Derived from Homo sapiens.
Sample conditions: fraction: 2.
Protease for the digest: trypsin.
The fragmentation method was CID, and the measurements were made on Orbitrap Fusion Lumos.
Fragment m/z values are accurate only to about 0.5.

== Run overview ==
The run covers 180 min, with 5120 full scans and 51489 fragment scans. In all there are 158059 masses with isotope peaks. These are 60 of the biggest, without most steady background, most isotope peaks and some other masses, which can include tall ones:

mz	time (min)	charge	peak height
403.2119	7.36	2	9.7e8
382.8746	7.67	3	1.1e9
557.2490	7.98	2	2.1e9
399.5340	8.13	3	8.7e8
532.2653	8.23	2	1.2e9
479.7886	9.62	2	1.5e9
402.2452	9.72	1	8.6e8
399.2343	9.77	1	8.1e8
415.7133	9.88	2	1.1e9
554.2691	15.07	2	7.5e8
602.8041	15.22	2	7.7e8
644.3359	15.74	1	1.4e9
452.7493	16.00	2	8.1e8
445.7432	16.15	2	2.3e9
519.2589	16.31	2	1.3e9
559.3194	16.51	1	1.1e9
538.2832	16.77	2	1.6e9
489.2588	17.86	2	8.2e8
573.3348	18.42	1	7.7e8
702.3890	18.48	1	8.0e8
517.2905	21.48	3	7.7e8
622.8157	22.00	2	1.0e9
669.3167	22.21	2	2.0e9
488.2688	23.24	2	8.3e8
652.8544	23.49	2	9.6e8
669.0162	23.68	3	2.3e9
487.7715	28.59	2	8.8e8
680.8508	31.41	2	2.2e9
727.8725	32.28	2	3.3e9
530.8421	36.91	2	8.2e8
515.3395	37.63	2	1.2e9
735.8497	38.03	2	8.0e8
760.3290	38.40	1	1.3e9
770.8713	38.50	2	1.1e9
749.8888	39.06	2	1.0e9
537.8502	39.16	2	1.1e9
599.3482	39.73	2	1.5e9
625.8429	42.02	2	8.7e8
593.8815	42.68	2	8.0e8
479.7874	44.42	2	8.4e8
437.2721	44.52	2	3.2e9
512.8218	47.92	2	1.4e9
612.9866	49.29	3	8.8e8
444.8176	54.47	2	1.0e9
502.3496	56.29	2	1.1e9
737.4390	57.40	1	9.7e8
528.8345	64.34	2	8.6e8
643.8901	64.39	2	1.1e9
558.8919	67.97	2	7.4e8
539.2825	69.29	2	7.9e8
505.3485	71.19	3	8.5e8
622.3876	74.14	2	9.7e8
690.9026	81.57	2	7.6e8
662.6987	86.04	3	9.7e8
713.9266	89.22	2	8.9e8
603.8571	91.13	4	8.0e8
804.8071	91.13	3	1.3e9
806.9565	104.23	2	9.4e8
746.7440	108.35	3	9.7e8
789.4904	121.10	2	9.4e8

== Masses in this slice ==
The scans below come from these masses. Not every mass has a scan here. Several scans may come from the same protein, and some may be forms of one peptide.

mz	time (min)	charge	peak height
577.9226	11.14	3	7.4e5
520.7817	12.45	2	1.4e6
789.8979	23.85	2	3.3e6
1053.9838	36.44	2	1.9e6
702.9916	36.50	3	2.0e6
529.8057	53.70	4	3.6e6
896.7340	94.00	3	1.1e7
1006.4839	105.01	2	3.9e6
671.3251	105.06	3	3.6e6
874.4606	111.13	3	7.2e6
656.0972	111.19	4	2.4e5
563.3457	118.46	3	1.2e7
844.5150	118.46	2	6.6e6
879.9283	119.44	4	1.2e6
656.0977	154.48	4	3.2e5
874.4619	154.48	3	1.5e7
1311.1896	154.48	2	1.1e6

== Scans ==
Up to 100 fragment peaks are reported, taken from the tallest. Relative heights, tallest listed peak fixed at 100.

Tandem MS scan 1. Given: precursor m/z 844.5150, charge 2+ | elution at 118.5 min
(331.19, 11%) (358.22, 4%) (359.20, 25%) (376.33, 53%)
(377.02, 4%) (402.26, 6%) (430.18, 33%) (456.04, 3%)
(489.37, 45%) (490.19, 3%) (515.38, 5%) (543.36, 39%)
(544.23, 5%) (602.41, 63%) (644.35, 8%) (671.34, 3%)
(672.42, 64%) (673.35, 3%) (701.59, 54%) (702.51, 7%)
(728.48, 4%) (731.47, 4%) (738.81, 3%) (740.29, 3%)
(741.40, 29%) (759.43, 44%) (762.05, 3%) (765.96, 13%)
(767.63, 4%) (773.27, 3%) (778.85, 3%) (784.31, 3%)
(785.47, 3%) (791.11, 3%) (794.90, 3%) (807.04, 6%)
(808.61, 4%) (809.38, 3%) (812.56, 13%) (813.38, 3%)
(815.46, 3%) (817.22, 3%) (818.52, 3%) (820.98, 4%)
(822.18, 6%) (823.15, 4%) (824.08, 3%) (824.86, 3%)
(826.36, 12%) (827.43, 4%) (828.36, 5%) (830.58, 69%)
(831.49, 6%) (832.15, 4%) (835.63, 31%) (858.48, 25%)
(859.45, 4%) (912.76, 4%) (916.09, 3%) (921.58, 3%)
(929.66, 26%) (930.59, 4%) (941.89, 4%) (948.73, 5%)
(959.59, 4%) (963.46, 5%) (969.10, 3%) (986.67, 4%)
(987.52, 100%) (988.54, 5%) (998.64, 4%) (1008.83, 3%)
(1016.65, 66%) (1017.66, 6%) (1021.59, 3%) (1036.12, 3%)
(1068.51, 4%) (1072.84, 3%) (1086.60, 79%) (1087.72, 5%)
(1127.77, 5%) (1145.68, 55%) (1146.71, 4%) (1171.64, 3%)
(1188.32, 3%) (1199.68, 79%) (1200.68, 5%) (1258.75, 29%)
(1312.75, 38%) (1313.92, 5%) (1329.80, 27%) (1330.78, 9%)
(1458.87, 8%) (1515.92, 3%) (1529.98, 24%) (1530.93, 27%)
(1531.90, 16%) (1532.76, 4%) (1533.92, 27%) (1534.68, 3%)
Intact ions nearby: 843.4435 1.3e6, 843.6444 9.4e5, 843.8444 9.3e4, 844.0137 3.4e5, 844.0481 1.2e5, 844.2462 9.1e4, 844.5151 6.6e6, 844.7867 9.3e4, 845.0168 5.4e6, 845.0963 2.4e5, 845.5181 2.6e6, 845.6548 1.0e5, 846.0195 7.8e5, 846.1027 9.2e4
Fragment matches: 376.33 = y1; 489.37 = y2; 602.41 = y3; 701.59 = y4; 830.58 = y5; 929.66 = y6; 1016.65 = y7; 1145.68 = y8; 1258.75 = y9; 1329.80 = y10; 359.20 = b1; 430.18 = b2; 543.36 = b3; 672.42 = b4; 759.43 = b5; 858.48 = b6; 987.52 = b7; 1086.60 = b8; 1199.68 = b9; 1312.75 = b10; 812.56 = y5-H2O; 998.64 = y7-H2O; 1127.77 = y8-H2O; 741.40 = b5-H2O; 1068.51 = b8-H2O; 331.19 = a1; 402.26 = a2; 515.38 = a3; 644.35 = a4; 1171.64 = a9; 835.63 = precursor-H2O^2; 490.19 = y2+i; 544.23 = b3+i; 673.35 = b4+i; 702.51 = y4+i; 813.38 = y5-H2O+i; 831.49 = y5+i; 859.45 = b6+i; 930.59 = y6+i; 988.54 = b7+i; 1017.66 = y7+i; 1087.72 = b8+i; 1146.71 = y8+i; 1200.68 = b9+i; 1313.92 = b10+i; 1330.78 = y10+i
Suggested sequence: [TMT6plex]-EALESVEVLIK[TMT6plex] (confident, 99%)
From: Cytoskeleton-associated protein 5 (CKAP5, Q14008)

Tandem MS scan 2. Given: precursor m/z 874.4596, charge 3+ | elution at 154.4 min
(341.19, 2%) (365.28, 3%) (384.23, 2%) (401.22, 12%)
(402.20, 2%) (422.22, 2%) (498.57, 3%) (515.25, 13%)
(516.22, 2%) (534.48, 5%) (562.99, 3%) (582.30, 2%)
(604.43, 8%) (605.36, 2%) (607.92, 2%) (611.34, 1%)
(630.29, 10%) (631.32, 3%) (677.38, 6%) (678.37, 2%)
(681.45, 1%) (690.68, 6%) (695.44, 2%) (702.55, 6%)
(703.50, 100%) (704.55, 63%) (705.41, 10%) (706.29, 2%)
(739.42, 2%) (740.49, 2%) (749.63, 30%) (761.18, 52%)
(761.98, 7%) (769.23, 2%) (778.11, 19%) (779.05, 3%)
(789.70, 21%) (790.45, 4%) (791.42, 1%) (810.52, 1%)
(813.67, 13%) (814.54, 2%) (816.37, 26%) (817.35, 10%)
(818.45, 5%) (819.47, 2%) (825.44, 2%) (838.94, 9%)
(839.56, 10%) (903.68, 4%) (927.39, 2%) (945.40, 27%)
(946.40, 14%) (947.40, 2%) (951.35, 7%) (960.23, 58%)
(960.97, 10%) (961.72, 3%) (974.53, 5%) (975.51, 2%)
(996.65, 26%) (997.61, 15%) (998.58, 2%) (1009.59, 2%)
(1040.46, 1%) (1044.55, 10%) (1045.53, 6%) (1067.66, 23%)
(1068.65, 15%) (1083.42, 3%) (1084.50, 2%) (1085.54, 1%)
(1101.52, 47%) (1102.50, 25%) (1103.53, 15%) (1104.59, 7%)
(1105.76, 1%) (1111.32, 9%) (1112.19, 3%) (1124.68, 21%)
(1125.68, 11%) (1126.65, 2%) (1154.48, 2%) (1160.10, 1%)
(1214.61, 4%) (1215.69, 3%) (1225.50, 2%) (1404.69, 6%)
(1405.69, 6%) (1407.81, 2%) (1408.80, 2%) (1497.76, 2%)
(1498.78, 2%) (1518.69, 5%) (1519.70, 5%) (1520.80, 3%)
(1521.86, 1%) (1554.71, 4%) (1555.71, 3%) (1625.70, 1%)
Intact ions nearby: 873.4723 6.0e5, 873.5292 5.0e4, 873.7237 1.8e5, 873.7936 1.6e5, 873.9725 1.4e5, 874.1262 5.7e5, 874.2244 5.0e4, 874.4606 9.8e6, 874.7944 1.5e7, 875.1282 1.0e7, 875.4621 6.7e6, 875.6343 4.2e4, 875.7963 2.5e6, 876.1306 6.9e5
Fragment matches: 401.22 = y3; 515.25 = y4; 630.29 = y5; 816.37 = y6; 945.40 = y7; 1044.55 = y8; 1101.52 = y9; 1214.61 = y10; 1497.76 = y12; 749.63 = y12^2; 1554.71 = y13; 778.11 = y13^2; 813.67 = y14^2; 960.23 = y17^2; 1009.59 = y18^2; 604.43 = b4; 703.50 = b5; 996.65 = b8; 1067.66 = b9; 1124.68 = b10; 1407.81 = b12; 761.18 = b13^2; 789.70 = b14^2; 838.94 = b15^2; 903.68 = b16^2; 1111.32 = b19^2; 927.39 = y7-H2O; 1083.42 = y9-H2O; 402.20 = y3+i; 516.22 = y4+i; 605.36 = b4+i; 631.32 = y5+i; 817.35 = y6+i; 946.40 = y7+i; 997.61 = b8+i; 1045.53 = y8+i; 1068.65 = b9+i; 1102.50 = y9+i; 1125.68 = b10+i; 1215.69 = y10+i; 1408.80 = b12+i; 1498.78 = y12+i; 1555.71 = y13+i
Suggested sequence: [TMT6plex]-FAGVVPPVAGPWLGVEWDNPER (confident, 99%)
From: Tubulin-specific chaperone E (TBCE, Q15813)

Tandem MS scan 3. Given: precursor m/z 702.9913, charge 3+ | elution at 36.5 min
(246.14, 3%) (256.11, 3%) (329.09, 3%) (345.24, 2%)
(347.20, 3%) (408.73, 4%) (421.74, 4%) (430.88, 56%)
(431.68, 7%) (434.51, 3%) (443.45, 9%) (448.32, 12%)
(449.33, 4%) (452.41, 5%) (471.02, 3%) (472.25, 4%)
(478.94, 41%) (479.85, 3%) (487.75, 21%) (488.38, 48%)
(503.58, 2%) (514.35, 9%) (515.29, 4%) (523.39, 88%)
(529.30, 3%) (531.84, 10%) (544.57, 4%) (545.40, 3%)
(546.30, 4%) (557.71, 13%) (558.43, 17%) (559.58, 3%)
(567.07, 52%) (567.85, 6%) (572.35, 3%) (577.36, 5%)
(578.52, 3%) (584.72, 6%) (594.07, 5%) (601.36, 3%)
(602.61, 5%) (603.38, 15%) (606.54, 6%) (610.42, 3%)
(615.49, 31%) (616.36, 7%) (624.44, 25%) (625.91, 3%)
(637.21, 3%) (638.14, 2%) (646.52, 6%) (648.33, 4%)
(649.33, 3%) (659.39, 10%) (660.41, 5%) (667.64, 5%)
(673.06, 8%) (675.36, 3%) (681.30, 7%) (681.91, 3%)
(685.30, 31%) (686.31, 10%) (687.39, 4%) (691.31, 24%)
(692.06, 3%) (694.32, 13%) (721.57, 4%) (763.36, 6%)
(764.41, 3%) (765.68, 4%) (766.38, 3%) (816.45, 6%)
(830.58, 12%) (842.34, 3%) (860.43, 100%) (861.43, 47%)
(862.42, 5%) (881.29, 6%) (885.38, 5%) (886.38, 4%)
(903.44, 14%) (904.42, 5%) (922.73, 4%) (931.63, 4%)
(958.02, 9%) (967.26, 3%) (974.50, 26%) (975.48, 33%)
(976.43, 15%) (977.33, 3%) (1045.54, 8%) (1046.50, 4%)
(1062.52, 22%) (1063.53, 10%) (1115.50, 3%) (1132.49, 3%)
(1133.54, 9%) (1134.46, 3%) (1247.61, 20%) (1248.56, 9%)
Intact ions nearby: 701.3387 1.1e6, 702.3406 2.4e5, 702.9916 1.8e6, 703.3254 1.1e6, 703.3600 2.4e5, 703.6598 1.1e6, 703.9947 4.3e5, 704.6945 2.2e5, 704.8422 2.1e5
Fragment matches: 246.14 = y2; 347.20 = y3; 448.32 = y4; 577.36 = y5; 648.33 = y6; 763.36 = y7; 860.43 = y8; 430.88 = y8^2; 975.48 = y9; 488.38 = y9^2; 1062.52 = y10; 531.84 = y10^2; 1133.54 = y11; 646.52 = y13^2; 472.25 = b2; 816.45 = b5; 903.44 = b6; 974.50 = b7; 1045.54 = b8; 1132.49 = b9; 1247.61 = b10; 624.44 = b10^2; 673.06 = b11^2; 830.58 = b14^2; 557.71 = b9-H2O^2; 615.49 = b10-H2O^2; 958.02 = b17-H2O^2; 567.07 = b9^2 or y11^2; 449.33 = y4+i; 764.41 = y7+i; 861.43 = y8+i; 904.42 = b6+i; 976.43 = y9+i; 1046.50 = b8+i; 1063.53 = y10+i; 1134.46 = y11+i; 1248.56 = b10+i
Suggested sequence: [TMT6plex]-LEDNDSAASDPDAETTAR (confident, 99%)
From: Centrosomal protein of 41 kDa (CEP41, Q9BYV8)

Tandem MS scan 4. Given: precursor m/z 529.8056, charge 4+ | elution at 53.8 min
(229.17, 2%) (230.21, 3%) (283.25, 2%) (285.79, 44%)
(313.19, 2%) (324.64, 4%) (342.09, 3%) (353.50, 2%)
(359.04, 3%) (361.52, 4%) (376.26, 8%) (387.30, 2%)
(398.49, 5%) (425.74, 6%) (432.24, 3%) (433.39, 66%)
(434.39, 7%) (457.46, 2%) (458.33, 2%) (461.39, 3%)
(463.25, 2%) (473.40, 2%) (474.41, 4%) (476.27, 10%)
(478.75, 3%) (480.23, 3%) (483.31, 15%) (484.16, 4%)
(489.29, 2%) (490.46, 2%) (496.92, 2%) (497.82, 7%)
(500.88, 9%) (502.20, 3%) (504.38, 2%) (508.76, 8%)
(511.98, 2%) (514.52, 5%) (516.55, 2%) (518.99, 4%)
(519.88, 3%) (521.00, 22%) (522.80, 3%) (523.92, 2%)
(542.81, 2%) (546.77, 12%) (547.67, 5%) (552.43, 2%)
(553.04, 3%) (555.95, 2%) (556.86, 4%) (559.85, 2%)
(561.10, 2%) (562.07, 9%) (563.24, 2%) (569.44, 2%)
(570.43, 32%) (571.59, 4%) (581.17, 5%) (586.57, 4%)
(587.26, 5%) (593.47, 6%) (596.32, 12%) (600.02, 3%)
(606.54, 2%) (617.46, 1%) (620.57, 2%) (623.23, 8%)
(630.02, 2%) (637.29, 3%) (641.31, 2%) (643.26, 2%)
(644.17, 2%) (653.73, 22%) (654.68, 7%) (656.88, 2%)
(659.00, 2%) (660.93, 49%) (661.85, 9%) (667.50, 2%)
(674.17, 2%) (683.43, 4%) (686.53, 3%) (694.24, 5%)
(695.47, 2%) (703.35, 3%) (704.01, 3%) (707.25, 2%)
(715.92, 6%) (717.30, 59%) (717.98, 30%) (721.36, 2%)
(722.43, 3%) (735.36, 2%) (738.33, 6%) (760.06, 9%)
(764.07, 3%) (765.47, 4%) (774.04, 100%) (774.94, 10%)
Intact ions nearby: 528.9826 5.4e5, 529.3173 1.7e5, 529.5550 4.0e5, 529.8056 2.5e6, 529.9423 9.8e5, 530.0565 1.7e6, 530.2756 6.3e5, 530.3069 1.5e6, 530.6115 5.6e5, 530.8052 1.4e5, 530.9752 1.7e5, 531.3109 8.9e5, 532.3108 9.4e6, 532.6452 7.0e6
Fragment matches: 376.26 = y1; 433.39 = y2; 570.43 = y3; 285.79 = y3^2; 683.43 = y4; 735.36 = b4; 546.77 = b5^2; 596.32 = b6^2; 660.93 = b7^2; 774.04 = b9^2; 562.07 = b10^3; 717.30 = b8^2 or b4-H2O; 434.39 = y2+i; 571.59 = y3+i
Suggested sequence: [TMT6plex]-EC[Carbamidomethyl]SEK[TMT6plex]VELIHGK[TMT6plex] (confident, 99%)
From: Cytoskeleton-associated protein 5 (CKAP5, Q14008)

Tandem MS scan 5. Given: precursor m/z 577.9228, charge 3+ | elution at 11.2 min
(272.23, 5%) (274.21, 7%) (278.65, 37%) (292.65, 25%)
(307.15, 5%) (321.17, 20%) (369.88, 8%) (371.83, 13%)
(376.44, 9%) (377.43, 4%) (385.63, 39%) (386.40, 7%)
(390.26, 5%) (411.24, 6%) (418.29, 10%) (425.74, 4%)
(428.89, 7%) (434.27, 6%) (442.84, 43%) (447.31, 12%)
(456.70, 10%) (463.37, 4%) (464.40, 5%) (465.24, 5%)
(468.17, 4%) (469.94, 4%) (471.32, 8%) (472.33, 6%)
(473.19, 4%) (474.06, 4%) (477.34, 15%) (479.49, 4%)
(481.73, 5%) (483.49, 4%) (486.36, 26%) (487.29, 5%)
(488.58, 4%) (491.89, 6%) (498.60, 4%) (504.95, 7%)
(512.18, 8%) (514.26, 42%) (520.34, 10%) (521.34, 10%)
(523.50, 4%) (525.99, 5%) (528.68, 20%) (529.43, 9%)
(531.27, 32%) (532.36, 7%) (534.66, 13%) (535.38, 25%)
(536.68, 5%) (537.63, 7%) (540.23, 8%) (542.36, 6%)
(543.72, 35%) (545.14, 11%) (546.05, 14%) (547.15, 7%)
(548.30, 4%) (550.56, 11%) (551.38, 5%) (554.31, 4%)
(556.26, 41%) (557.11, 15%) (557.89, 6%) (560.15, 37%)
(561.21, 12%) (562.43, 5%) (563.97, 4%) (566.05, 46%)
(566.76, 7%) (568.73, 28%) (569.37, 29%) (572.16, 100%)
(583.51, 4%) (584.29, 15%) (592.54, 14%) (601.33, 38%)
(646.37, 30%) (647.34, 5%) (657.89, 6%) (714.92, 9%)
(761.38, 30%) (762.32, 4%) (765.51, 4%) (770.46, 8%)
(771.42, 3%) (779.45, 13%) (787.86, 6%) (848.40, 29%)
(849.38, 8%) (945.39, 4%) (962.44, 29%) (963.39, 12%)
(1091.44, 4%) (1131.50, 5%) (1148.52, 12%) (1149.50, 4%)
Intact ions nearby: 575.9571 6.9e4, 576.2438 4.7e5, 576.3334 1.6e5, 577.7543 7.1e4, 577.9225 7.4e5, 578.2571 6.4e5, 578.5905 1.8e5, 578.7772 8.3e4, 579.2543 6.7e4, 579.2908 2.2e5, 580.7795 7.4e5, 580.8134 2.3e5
Fragment matches: 418.29 = y3; 531.27 = y4; 646.37 = y5; 761.38 = y6; 848.40 = y7; 962.44 = y8; 481.73 = y8^2; 1091.44 = y9; 1148.52 = y10; 390.26 = b1; 447.31 = b2; 584.29 = b3; 292.65 = b3^2; 321.17 = b4^2; 385.63 = b5^2; 442.84 = b6^2; 486.36 = b7^2; 543.72 = b8^2; 601.33 = b9^2; 657.89 = b10^2; 714.92 = b11^2; 779.45 = b12^2; 514.26 = y4-NH3; 477.34 = b7-H2O^2; 556.26 = a3; 770.46 = b5 or b12-H2O^2; 572.16 = precursor-H2O^3; 532.36 = y4+i; 647.34 = y5+i; 762.32 = y6+i; 849.38 = y7+i; 963.39 = y8+i; 1149.50 = y10+i
Suggested sequence: [TMT6plex]-C[Carbamidomethyl]GHGENSDDLNER (confident, 99%)
From: Phosphatidylinositol-3,5-bisphosphate 3-phosphatase MTMR3 (MTMR3, Q13615)

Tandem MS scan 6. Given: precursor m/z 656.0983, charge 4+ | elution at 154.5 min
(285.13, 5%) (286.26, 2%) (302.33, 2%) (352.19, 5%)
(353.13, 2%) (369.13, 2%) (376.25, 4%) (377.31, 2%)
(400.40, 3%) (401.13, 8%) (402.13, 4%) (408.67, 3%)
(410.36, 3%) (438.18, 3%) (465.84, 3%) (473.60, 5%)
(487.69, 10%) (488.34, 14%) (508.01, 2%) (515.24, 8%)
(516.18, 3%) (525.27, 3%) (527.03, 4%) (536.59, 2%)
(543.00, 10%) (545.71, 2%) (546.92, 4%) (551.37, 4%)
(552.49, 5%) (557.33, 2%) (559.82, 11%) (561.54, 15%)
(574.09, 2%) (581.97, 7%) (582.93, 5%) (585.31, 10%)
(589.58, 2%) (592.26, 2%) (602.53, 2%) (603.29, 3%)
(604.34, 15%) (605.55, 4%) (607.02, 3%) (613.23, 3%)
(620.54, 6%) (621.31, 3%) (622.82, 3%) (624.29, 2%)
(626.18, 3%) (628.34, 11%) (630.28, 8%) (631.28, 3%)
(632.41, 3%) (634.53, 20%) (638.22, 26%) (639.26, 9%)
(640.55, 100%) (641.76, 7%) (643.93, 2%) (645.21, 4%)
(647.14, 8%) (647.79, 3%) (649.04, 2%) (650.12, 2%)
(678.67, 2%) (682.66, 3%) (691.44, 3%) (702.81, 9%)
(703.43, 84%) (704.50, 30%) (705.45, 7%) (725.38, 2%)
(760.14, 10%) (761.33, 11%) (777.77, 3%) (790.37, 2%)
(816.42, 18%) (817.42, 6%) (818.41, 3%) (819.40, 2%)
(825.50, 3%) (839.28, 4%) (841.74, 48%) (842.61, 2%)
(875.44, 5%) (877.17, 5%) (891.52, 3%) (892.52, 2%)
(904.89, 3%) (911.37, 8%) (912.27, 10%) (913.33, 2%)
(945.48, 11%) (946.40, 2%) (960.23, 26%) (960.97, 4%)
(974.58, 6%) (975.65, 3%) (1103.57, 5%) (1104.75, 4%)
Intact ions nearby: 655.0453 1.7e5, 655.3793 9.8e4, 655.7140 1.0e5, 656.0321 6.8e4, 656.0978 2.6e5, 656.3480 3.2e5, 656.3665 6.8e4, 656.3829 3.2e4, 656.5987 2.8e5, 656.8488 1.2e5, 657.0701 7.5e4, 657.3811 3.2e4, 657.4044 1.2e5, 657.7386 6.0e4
Same neutral mass as scan 2, in a different charge state and at about the same time. Recurring here: scan 2's b5, b13^2, y3, y4, y5, y6, y7 and y17^2.
Fragment matches: 401.13 = y3; 515.24 = y4; 630.28 = y5; 816.42 = y6; 945.48 = y7; 960.23 = y17^2; 604.34 = b4; 703.43 = b5; 761.33 = b13^2; 516.18 = y4+i; 631.28 = y5+i; 817.42 = y6+i; 946.40 = y7+i
Suggested sequence: [TMT6plex]-FAGVVPPVAGPWLGVEWDNPER (confident, 99%)
From: Tubulin-specific chaperone E (TBCE, Q15813)

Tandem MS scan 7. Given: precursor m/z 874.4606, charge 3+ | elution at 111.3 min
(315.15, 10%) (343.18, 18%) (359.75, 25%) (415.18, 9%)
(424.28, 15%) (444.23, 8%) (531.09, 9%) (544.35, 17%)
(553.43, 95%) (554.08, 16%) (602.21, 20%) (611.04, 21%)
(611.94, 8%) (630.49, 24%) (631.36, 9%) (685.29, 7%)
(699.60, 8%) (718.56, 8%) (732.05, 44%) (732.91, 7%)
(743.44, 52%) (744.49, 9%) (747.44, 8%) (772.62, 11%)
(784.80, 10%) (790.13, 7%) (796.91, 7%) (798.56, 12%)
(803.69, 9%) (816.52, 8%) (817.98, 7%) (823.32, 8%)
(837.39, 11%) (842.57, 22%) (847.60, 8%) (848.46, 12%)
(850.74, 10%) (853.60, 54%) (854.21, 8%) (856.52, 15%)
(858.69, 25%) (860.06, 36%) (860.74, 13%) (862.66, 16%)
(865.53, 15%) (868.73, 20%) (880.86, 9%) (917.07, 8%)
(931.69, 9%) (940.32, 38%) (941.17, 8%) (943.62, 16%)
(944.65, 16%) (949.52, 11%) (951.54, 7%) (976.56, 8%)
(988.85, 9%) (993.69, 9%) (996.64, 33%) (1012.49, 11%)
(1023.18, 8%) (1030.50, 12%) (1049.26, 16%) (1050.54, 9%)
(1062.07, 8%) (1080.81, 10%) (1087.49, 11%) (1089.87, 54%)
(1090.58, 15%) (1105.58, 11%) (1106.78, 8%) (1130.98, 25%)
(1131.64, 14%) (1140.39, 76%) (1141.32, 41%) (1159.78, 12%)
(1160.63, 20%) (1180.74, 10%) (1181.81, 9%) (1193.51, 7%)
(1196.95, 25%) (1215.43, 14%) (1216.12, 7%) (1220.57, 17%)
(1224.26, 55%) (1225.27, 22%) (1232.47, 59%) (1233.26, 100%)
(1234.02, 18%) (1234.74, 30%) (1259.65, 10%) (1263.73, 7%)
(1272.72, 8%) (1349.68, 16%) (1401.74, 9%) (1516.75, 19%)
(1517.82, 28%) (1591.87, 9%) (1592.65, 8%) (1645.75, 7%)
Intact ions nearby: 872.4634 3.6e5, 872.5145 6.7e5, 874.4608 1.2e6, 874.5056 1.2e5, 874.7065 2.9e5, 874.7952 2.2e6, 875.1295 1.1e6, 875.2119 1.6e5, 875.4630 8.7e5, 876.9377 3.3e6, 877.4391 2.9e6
Fragment matches: 718.56 = y4; 359.75 = y4^2; 847.60 = y5; 424.28 = y5^2; 976.56 = y6; 1105.58 = y7; 553.43 = y7^2; 1220.57 = y8; 611.04 = y8^2; 1349.68 = y9; 732.05 = y10^2; 1591.87 = y11; 940.32 = y14^2; 996.64 = y15^2; 1089.87 = y16^2; 1140.39 = y17^2; 444.23 = b2; 630.49 = b3; 743.44 = b4; 1030.50 = b7; 1159.78 = b8; 1272.72 = b9; 1401.74 = b10; 1516.75 = b11; 1645.75 = b12; 823.32 = b12^2; 1180.74 = b16^2; 1224.26 = b17^2; 1012.49 = b7-H2O; 343.18 = b1 or y3-H2O; 943.62 = b6 or b14-H2O^2; 1130.98 = b15^2 or y17-H2O^2; 868.73 = precursor-H2O^3; 631.36 = b3+i; 744.49 = b4+i; 1106.78 = y7+i
Suggested sequence: [TMT6plex]-LTWLEASEIEDEEEK[TMT6plex]VSR (confident, 99%)
From: Arf-GAP with Rho-GAP domain, ANK repeat and PH domain-containing protein 1 (ARAP1, Q96P48)

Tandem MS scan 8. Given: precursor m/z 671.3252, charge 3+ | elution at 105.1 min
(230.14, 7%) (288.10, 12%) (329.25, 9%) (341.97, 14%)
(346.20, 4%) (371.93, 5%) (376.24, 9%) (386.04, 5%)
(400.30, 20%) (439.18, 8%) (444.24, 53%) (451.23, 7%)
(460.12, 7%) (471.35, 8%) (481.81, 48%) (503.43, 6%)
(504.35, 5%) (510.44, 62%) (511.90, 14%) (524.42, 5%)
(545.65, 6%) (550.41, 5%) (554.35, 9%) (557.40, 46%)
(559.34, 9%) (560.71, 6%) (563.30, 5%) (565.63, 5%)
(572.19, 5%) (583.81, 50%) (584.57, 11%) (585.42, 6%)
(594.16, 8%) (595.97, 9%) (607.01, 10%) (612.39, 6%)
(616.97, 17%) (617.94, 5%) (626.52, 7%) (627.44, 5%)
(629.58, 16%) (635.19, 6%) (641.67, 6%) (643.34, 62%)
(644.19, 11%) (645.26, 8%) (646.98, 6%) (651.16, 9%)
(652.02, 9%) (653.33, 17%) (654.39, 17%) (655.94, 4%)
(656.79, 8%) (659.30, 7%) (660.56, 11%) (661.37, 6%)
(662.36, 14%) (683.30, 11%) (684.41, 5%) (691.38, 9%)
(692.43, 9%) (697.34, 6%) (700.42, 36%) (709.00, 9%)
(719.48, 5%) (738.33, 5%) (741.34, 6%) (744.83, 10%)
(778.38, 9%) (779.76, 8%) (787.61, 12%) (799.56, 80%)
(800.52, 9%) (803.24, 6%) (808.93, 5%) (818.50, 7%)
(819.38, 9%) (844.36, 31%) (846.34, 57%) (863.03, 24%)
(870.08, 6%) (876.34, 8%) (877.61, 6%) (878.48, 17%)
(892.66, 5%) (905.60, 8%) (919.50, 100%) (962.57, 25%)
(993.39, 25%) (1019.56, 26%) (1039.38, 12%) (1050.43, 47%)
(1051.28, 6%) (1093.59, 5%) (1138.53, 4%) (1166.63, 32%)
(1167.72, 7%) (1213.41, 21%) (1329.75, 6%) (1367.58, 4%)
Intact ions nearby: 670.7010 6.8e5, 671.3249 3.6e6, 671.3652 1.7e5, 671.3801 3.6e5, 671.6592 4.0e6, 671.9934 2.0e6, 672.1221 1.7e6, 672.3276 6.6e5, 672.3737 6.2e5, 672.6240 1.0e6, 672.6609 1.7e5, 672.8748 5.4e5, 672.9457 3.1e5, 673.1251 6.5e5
Fragment matches: 288.10 = y2; 439.18 = y3; 683.30 = y5; 846.34 = y6; 993.39 = y7; 1050.43 = y8; 1213.41 = y9; 656.79 = y10^2; 471.35 = b2; 700.42 = b4; 799.56 = b5; 400.30 = b5^2; 962.57 = b6; 481.81 = b6^2; 1019.56 = b7; 510.44 = b7^2; 1166.63 = b8; 583.81 = b8^2; 1329.75 = b9; 787.61 = b11^2; 863.03 = b12^2; 919.50 = b13^2; 554.35 = b3-H2O; 778.38 = b11-H2O^2; 684.41 = y5+i; 800.52 = b5+i; 1051.28 = y8+i; 1167.72 = b8+i
Suggested sequence: [TMT6plex]-QITQVYGFYDEC[Trioxidation]LR (probable, 90%)
From: Serine/threonine-protein phosphatase 4 catalytic subunit (PPP4C, P60510) (or a close relative)

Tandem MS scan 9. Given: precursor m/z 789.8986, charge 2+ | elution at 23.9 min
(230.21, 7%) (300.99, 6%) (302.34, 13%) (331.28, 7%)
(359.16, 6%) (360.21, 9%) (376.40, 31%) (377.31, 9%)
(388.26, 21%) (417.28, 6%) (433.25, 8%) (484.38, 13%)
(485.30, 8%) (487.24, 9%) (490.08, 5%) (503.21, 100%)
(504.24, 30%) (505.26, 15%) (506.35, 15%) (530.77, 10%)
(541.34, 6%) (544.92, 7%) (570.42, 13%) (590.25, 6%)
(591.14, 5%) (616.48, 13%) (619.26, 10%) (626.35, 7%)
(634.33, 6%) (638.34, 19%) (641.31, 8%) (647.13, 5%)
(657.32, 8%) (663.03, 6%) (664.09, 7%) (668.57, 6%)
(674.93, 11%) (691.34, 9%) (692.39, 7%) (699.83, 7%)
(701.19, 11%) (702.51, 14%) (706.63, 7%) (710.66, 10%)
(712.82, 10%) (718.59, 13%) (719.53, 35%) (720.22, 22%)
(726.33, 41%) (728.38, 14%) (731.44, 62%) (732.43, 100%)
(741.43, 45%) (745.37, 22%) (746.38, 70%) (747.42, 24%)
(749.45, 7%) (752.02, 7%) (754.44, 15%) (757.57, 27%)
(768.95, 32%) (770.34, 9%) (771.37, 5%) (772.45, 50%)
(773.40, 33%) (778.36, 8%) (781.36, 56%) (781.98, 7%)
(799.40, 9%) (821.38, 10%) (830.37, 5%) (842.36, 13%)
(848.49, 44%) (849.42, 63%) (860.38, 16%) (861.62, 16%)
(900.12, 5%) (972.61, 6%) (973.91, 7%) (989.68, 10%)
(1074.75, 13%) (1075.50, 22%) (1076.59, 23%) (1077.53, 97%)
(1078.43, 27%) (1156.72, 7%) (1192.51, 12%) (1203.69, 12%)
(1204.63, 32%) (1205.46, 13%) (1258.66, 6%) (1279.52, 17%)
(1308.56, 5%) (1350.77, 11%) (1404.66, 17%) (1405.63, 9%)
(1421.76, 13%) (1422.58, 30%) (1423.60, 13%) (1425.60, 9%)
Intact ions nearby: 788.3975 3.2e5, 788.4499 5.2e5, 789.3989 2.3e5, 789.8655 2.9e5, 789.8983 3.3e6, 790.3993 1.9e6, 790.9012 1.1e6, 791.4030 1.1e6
Fragment matches: 376.40 = y1; 634.33 = y3; 731.44 = y4; 860.38 = y5; 989.68 = y6; 1076.59 = y7; 388.26 = b2; 503.21 = b3; 590.25 = b4; 719.53 = b5; 848.49 = b6; 1203.69 = b9; 616.48 = y3-H2O; 972.61 = y6-NH3; 830.37 = b6-H2O; 781.36 = precursor-H2O^2; 377.31 = y1+i; 504.24 = b3+i
Suggested sequence: [TMT6plex]-ASDSEEPEEK[TMT6plex] (confident, 99%)
From: Endoplasmic reticulum junction formation protein lunapark (LNPK, Q9C0E8)

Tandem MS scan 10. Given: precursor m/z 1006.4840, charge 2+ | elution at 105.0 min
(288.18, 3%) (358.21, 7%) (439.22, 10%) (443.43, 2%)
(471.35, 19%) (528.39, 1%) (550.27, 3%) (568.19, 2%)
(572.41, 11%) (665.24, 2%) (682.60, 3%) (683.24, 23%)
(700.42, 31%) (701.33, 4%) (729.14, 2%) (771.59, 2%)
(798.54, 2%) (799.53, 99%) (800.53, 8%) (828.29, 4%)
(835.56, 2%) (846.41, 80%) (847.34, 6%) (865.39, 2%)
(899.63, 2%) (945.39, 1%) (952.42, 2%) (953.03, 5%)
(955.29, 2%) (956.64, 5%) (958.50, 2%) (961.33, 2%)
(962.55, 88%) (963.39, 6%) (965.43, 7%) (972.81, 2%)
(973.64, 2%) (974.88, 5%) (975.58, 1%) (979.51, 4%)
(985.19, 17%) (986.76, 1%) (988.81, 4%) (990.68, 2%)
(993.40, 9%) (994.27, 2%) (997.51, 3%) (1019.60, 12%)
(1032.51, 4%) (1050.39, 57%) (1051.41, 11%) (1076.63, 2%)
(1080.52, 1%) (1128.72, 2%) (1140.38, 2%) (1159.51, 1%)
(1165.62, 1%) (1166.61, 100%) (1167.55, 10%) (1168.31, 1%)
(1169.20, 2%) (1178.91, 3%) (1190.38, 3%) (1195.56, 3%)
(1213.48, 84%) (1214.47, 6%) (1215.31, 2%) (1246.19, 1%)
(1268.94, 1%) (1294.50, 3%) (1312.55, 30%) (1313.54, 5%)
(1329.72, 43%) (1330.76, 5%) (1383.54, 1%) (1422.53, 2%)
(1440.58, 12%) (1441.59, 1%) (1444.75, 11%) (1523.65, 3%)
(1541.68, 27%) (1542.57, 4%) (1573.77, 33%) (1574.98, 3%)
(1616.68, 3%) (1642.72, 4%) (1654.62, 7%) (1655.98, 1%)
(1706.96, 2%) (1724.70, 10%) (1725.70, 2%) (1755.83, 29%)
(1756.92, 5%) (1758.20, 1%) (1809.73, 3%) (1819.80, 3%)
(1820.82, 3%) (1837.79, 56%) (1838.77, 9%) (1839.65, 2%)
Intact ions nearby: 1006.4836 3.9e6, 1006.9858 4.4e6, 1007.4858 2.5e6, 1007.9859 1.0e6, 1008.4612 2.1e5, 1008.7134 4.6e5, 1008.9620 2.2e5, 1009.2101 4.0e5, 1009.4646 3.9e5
The same neutral mass as scan 8, at another charge and at about the same time. Recurring here: scan 8's b9, y2, y3, y5, y6, y7, y8 and y9.
Fragment matches: 288.18 = y2; 439.22 = y3; 683.24 = y5; 846.41 = y6; 993.40 = y7; 1050.39 = y8; 1213.48 = y9; 1312.55 = y10; 1440.58 = y11; 1541.68 = y12; 1654.62 = y13; 358.21 = b1; 471.35 = b2; 572.41 = b3; 700.42 = b4; 799.53 = b5; 962.55 = b6; 1019.60 = b7; 1166.61 = b8; 1329.72 = b9; 1444.75 = b10; 1573.77 = b11; 1724.70 = b12; 1837.79 = b13; 550.27 = y4-H2O; 665.24 = y5-H2O; 828.29 = y6-H2O; 1032.51 = y8-H2O; 1195.56 = y9-H2O; 1294.50 = y10-H2O; 1523.65 = y12-H2O; 1819.80 = b13-H2O; 997.51 = precursor-H2O^2; 701.33 = b4+i; 800.53 = b5+i; 847.34 = y6+i; 963.39 = b6+i; 994.27 = y7+i; 1051.41 = y8+i; 1167.55 = b8+i; 1214.47 = y9+i; 1313.54 = y10+i; 1330.76 = b9+i; 1441.59 = y11+i; 1542.57 = y12+i; 1725.70 = b12+i; 1838.77 = b13+i
Suggested sequence: [TMT6plex]-QITQVYGFYDEC[Trioxidation]LR (probable, 90%)
From: Serine/threonine-protein phosphatase 4 catalytic subunit (PPP4C, P60510) (or a close relative)

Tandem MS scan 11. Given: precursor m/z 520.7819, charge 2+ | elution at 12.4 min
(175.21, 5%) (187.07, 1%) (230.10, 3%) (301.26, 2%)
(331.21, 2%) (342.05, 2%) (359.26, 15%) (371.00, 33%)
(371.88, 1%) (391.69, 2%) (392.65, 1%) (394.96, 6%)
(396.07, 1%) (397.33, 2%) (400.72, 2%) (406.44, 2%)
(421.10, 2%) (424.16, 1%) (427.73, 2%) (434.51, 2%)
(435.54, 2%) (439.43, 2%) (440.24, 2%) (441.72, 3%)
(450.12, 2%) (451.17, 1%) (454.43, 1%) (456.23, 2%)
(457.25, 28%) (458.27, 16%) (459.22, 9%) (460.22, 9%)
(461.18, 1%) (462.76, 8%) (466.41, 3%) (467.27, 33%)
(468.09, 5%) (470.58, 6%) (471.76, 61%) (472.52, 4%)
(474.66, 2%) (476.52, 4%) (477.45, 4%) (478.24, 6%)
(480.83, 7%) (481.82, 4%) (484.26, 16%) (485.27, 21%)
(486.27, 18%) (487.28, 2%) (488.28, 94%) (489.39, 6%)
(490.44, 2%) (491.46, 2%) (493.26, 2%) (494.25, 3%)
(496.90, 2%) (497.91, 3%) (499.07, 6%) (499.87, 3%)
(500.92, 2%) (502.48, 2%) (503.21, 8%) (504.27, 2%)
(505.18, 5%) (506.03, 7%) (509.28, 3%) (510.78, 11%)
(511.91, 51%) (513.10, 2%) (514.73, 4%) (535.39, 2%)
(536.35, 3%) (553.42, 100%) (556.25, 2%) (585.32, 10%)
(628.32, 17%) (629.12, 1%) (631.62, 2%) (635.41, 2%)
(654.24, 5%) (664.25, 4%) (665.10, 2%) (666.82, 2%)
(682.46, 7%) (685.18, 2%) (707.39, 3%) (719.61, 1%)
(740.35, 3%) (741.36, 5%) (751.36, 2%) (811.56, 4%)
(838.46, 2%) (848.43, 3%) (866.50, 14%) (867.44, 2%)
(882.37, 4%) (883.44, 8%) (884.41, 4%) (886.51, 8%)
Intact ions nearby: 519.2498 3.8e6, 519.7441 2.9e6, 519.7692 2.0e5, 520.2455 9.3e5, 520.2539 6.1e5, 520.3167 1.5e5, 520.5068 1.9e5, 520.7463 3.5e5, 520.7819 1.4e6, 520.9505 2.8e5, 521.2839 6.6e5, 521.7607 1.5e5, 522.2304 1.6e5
Fragment matches: 175.21 = y1; 553.42 = y5; 488.28 = b2; 585.32 = b3; 866.50 = b6; 535.39 = y5-H2O; 536.35 = y5-NH3; 848.43 = b6-H2O; 331.21 = a1; 838.46 = a6; 359.26 = y3 or b1; 511.91 = precursor-H2O^2; 489.39 = b2+i; 867.44 = b6+i
Suggested sequence: [TMT6plex]-EEPPPSR (probable, 90%)
From: Arf-GAP with Rho-GAP domain, ANK repeat and PH domain-containing protein 1 (ARAP1, Q96P48) (or a close relative)

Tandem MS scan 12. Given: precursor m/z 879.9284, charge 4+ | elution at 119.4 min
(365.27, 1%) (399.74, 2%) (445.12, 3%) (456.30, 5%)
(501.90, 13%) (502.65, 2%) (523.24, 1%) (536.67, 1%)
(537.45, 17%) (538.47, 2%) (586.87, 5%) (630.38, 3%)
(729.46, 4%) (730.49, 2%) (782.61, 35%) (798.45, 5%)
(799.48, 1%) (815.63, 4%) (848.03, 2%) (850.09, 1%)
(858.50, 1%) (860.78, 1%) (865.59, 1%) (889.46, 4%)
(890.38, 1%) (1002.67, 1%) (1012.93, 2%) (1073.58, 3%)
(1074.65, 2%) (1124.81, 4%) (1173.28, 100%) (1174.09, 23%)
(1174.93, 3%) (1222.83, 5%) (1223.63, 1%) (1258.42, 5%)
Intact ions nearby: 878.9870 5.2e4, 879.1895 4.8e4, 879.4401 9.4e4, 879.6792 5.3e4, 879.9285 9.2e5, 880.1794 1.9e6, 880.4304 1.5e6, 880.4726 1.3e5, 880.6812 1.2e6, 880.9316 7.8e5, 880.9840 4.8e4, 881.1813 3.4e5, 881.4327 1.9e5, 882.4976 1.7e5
Fragment matches: 1124.81 = y19^2; 1173.28 = y20^2; 782.61 = y20^3; 1222.83 = y21^2; 815.63 = y21^3; 1258.42 = y22^2; 630.38 = b4; 729.46 = b5; 889.46 = b6; 501.90 = b7^2; 1073.58 = b8; 537.45 = b8^2; 586.87 = b9^2; 730.49 = b5+i; 890.38 = b6+i; 1074.65 = b8+i
Suggested sequence: [TMT6plex]-ASEIVC[Carbamidomethyl]LAVPPPDTHGFEHTFEVYTEGER (probable, 90%)
From: Arf-GAP with Rho-GAP domain, ANK repeat and PH domain-containing protein 1 (ARAP1, Q96P48)

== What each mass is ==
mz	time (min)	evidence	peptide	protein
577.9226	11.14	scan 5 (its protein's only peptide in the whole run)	[TMT6plex]-C[Carbamidomethyl]GHGENSDDLNER	MTMR3 (rests on one peptide)
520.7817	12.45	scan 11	[TMT6plex]-EEPPPSR	ARAP1 (or a close relative)
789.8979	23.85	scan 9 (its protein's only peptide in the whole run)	[TMT6plex]-ASDSEEPEEK[TMT6plex]	LNPK (rests on one peptide)
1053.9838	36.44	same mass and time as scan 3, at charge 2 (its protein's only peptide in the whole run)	[TMT6plex]-LEDNDSAASDPDAETTAR	CEP41 (rests on one peptide)
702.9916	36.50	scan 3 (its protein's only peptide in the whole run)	[TMT6plex]-LEDNDSAASDPDAETTAR	CEP41 (rests on one peptide)
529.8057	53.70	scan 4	[TMT6plex]-EC[Carbamidomethyl]SEK[TMT6plex]VELIHGK[TMT6plex]	CKAP5
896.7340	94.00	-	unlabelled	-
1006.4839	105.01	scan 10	[TMT6plex]-QITQVYGFYDEC[Trioxidation]LR	PPP4C (or a close relative)
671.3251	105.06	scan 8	[TMT6plex]-QITQVYGFYDEC[Trioxidation]LR	PPP4C (or a close relative)
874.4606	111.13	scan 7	[TMT6plex]-LTWLEASEIEDEEEK[TMT6plex]VSR	ARAP1
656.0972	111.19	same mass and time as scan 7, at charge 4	[TMT6plex]-LTWLEASEIEDEEEK[TMT6plex]VSR	ARAP1
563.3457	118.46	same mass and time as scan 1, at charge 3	[TMT6plex]-EALESVEVLIK[TMT6plex]	CKAP5
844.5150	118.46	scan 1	[TMT6plex]-EALESVEVLIK[TMT6plex]	CKAP5
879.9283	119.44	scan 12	[TMT6plex]-ASEIVC[Carbamidomethyl]LAVPPPDTHGFEHTFEVYTEGER	ARAP1
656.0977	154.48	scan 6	[TMT6plex]-FAGVVPPVAGPWLGVEWDNPER	TBCE
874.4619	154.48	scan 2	[TMT6plex]-FAGVVPPVAGPWLGVEWDNPER	TBCE
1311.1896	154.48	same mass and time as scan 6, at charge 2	[TMT6plex]-FAGVVPPVAGPWLGVEWDNPER	TBCE

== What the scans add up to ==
- Scans 1 and 4: 2 peptides of Cytoskeleton-associated protein 5 (CKAP5, Q14008). These scans cover residues 298-308 and 492-503 of its 2032 residues.
- Scans 7, 11 and 12: 3 peptides of Arf-GAP with Rho-GAP domain, ANK repeat and PH domain-containing protein 1 (ARAP1, Q96P48). These scans cover residues 250-256, 798-826 and 1049-1066 of its 1450 residues. 1 of the peptides could also come from a close relative.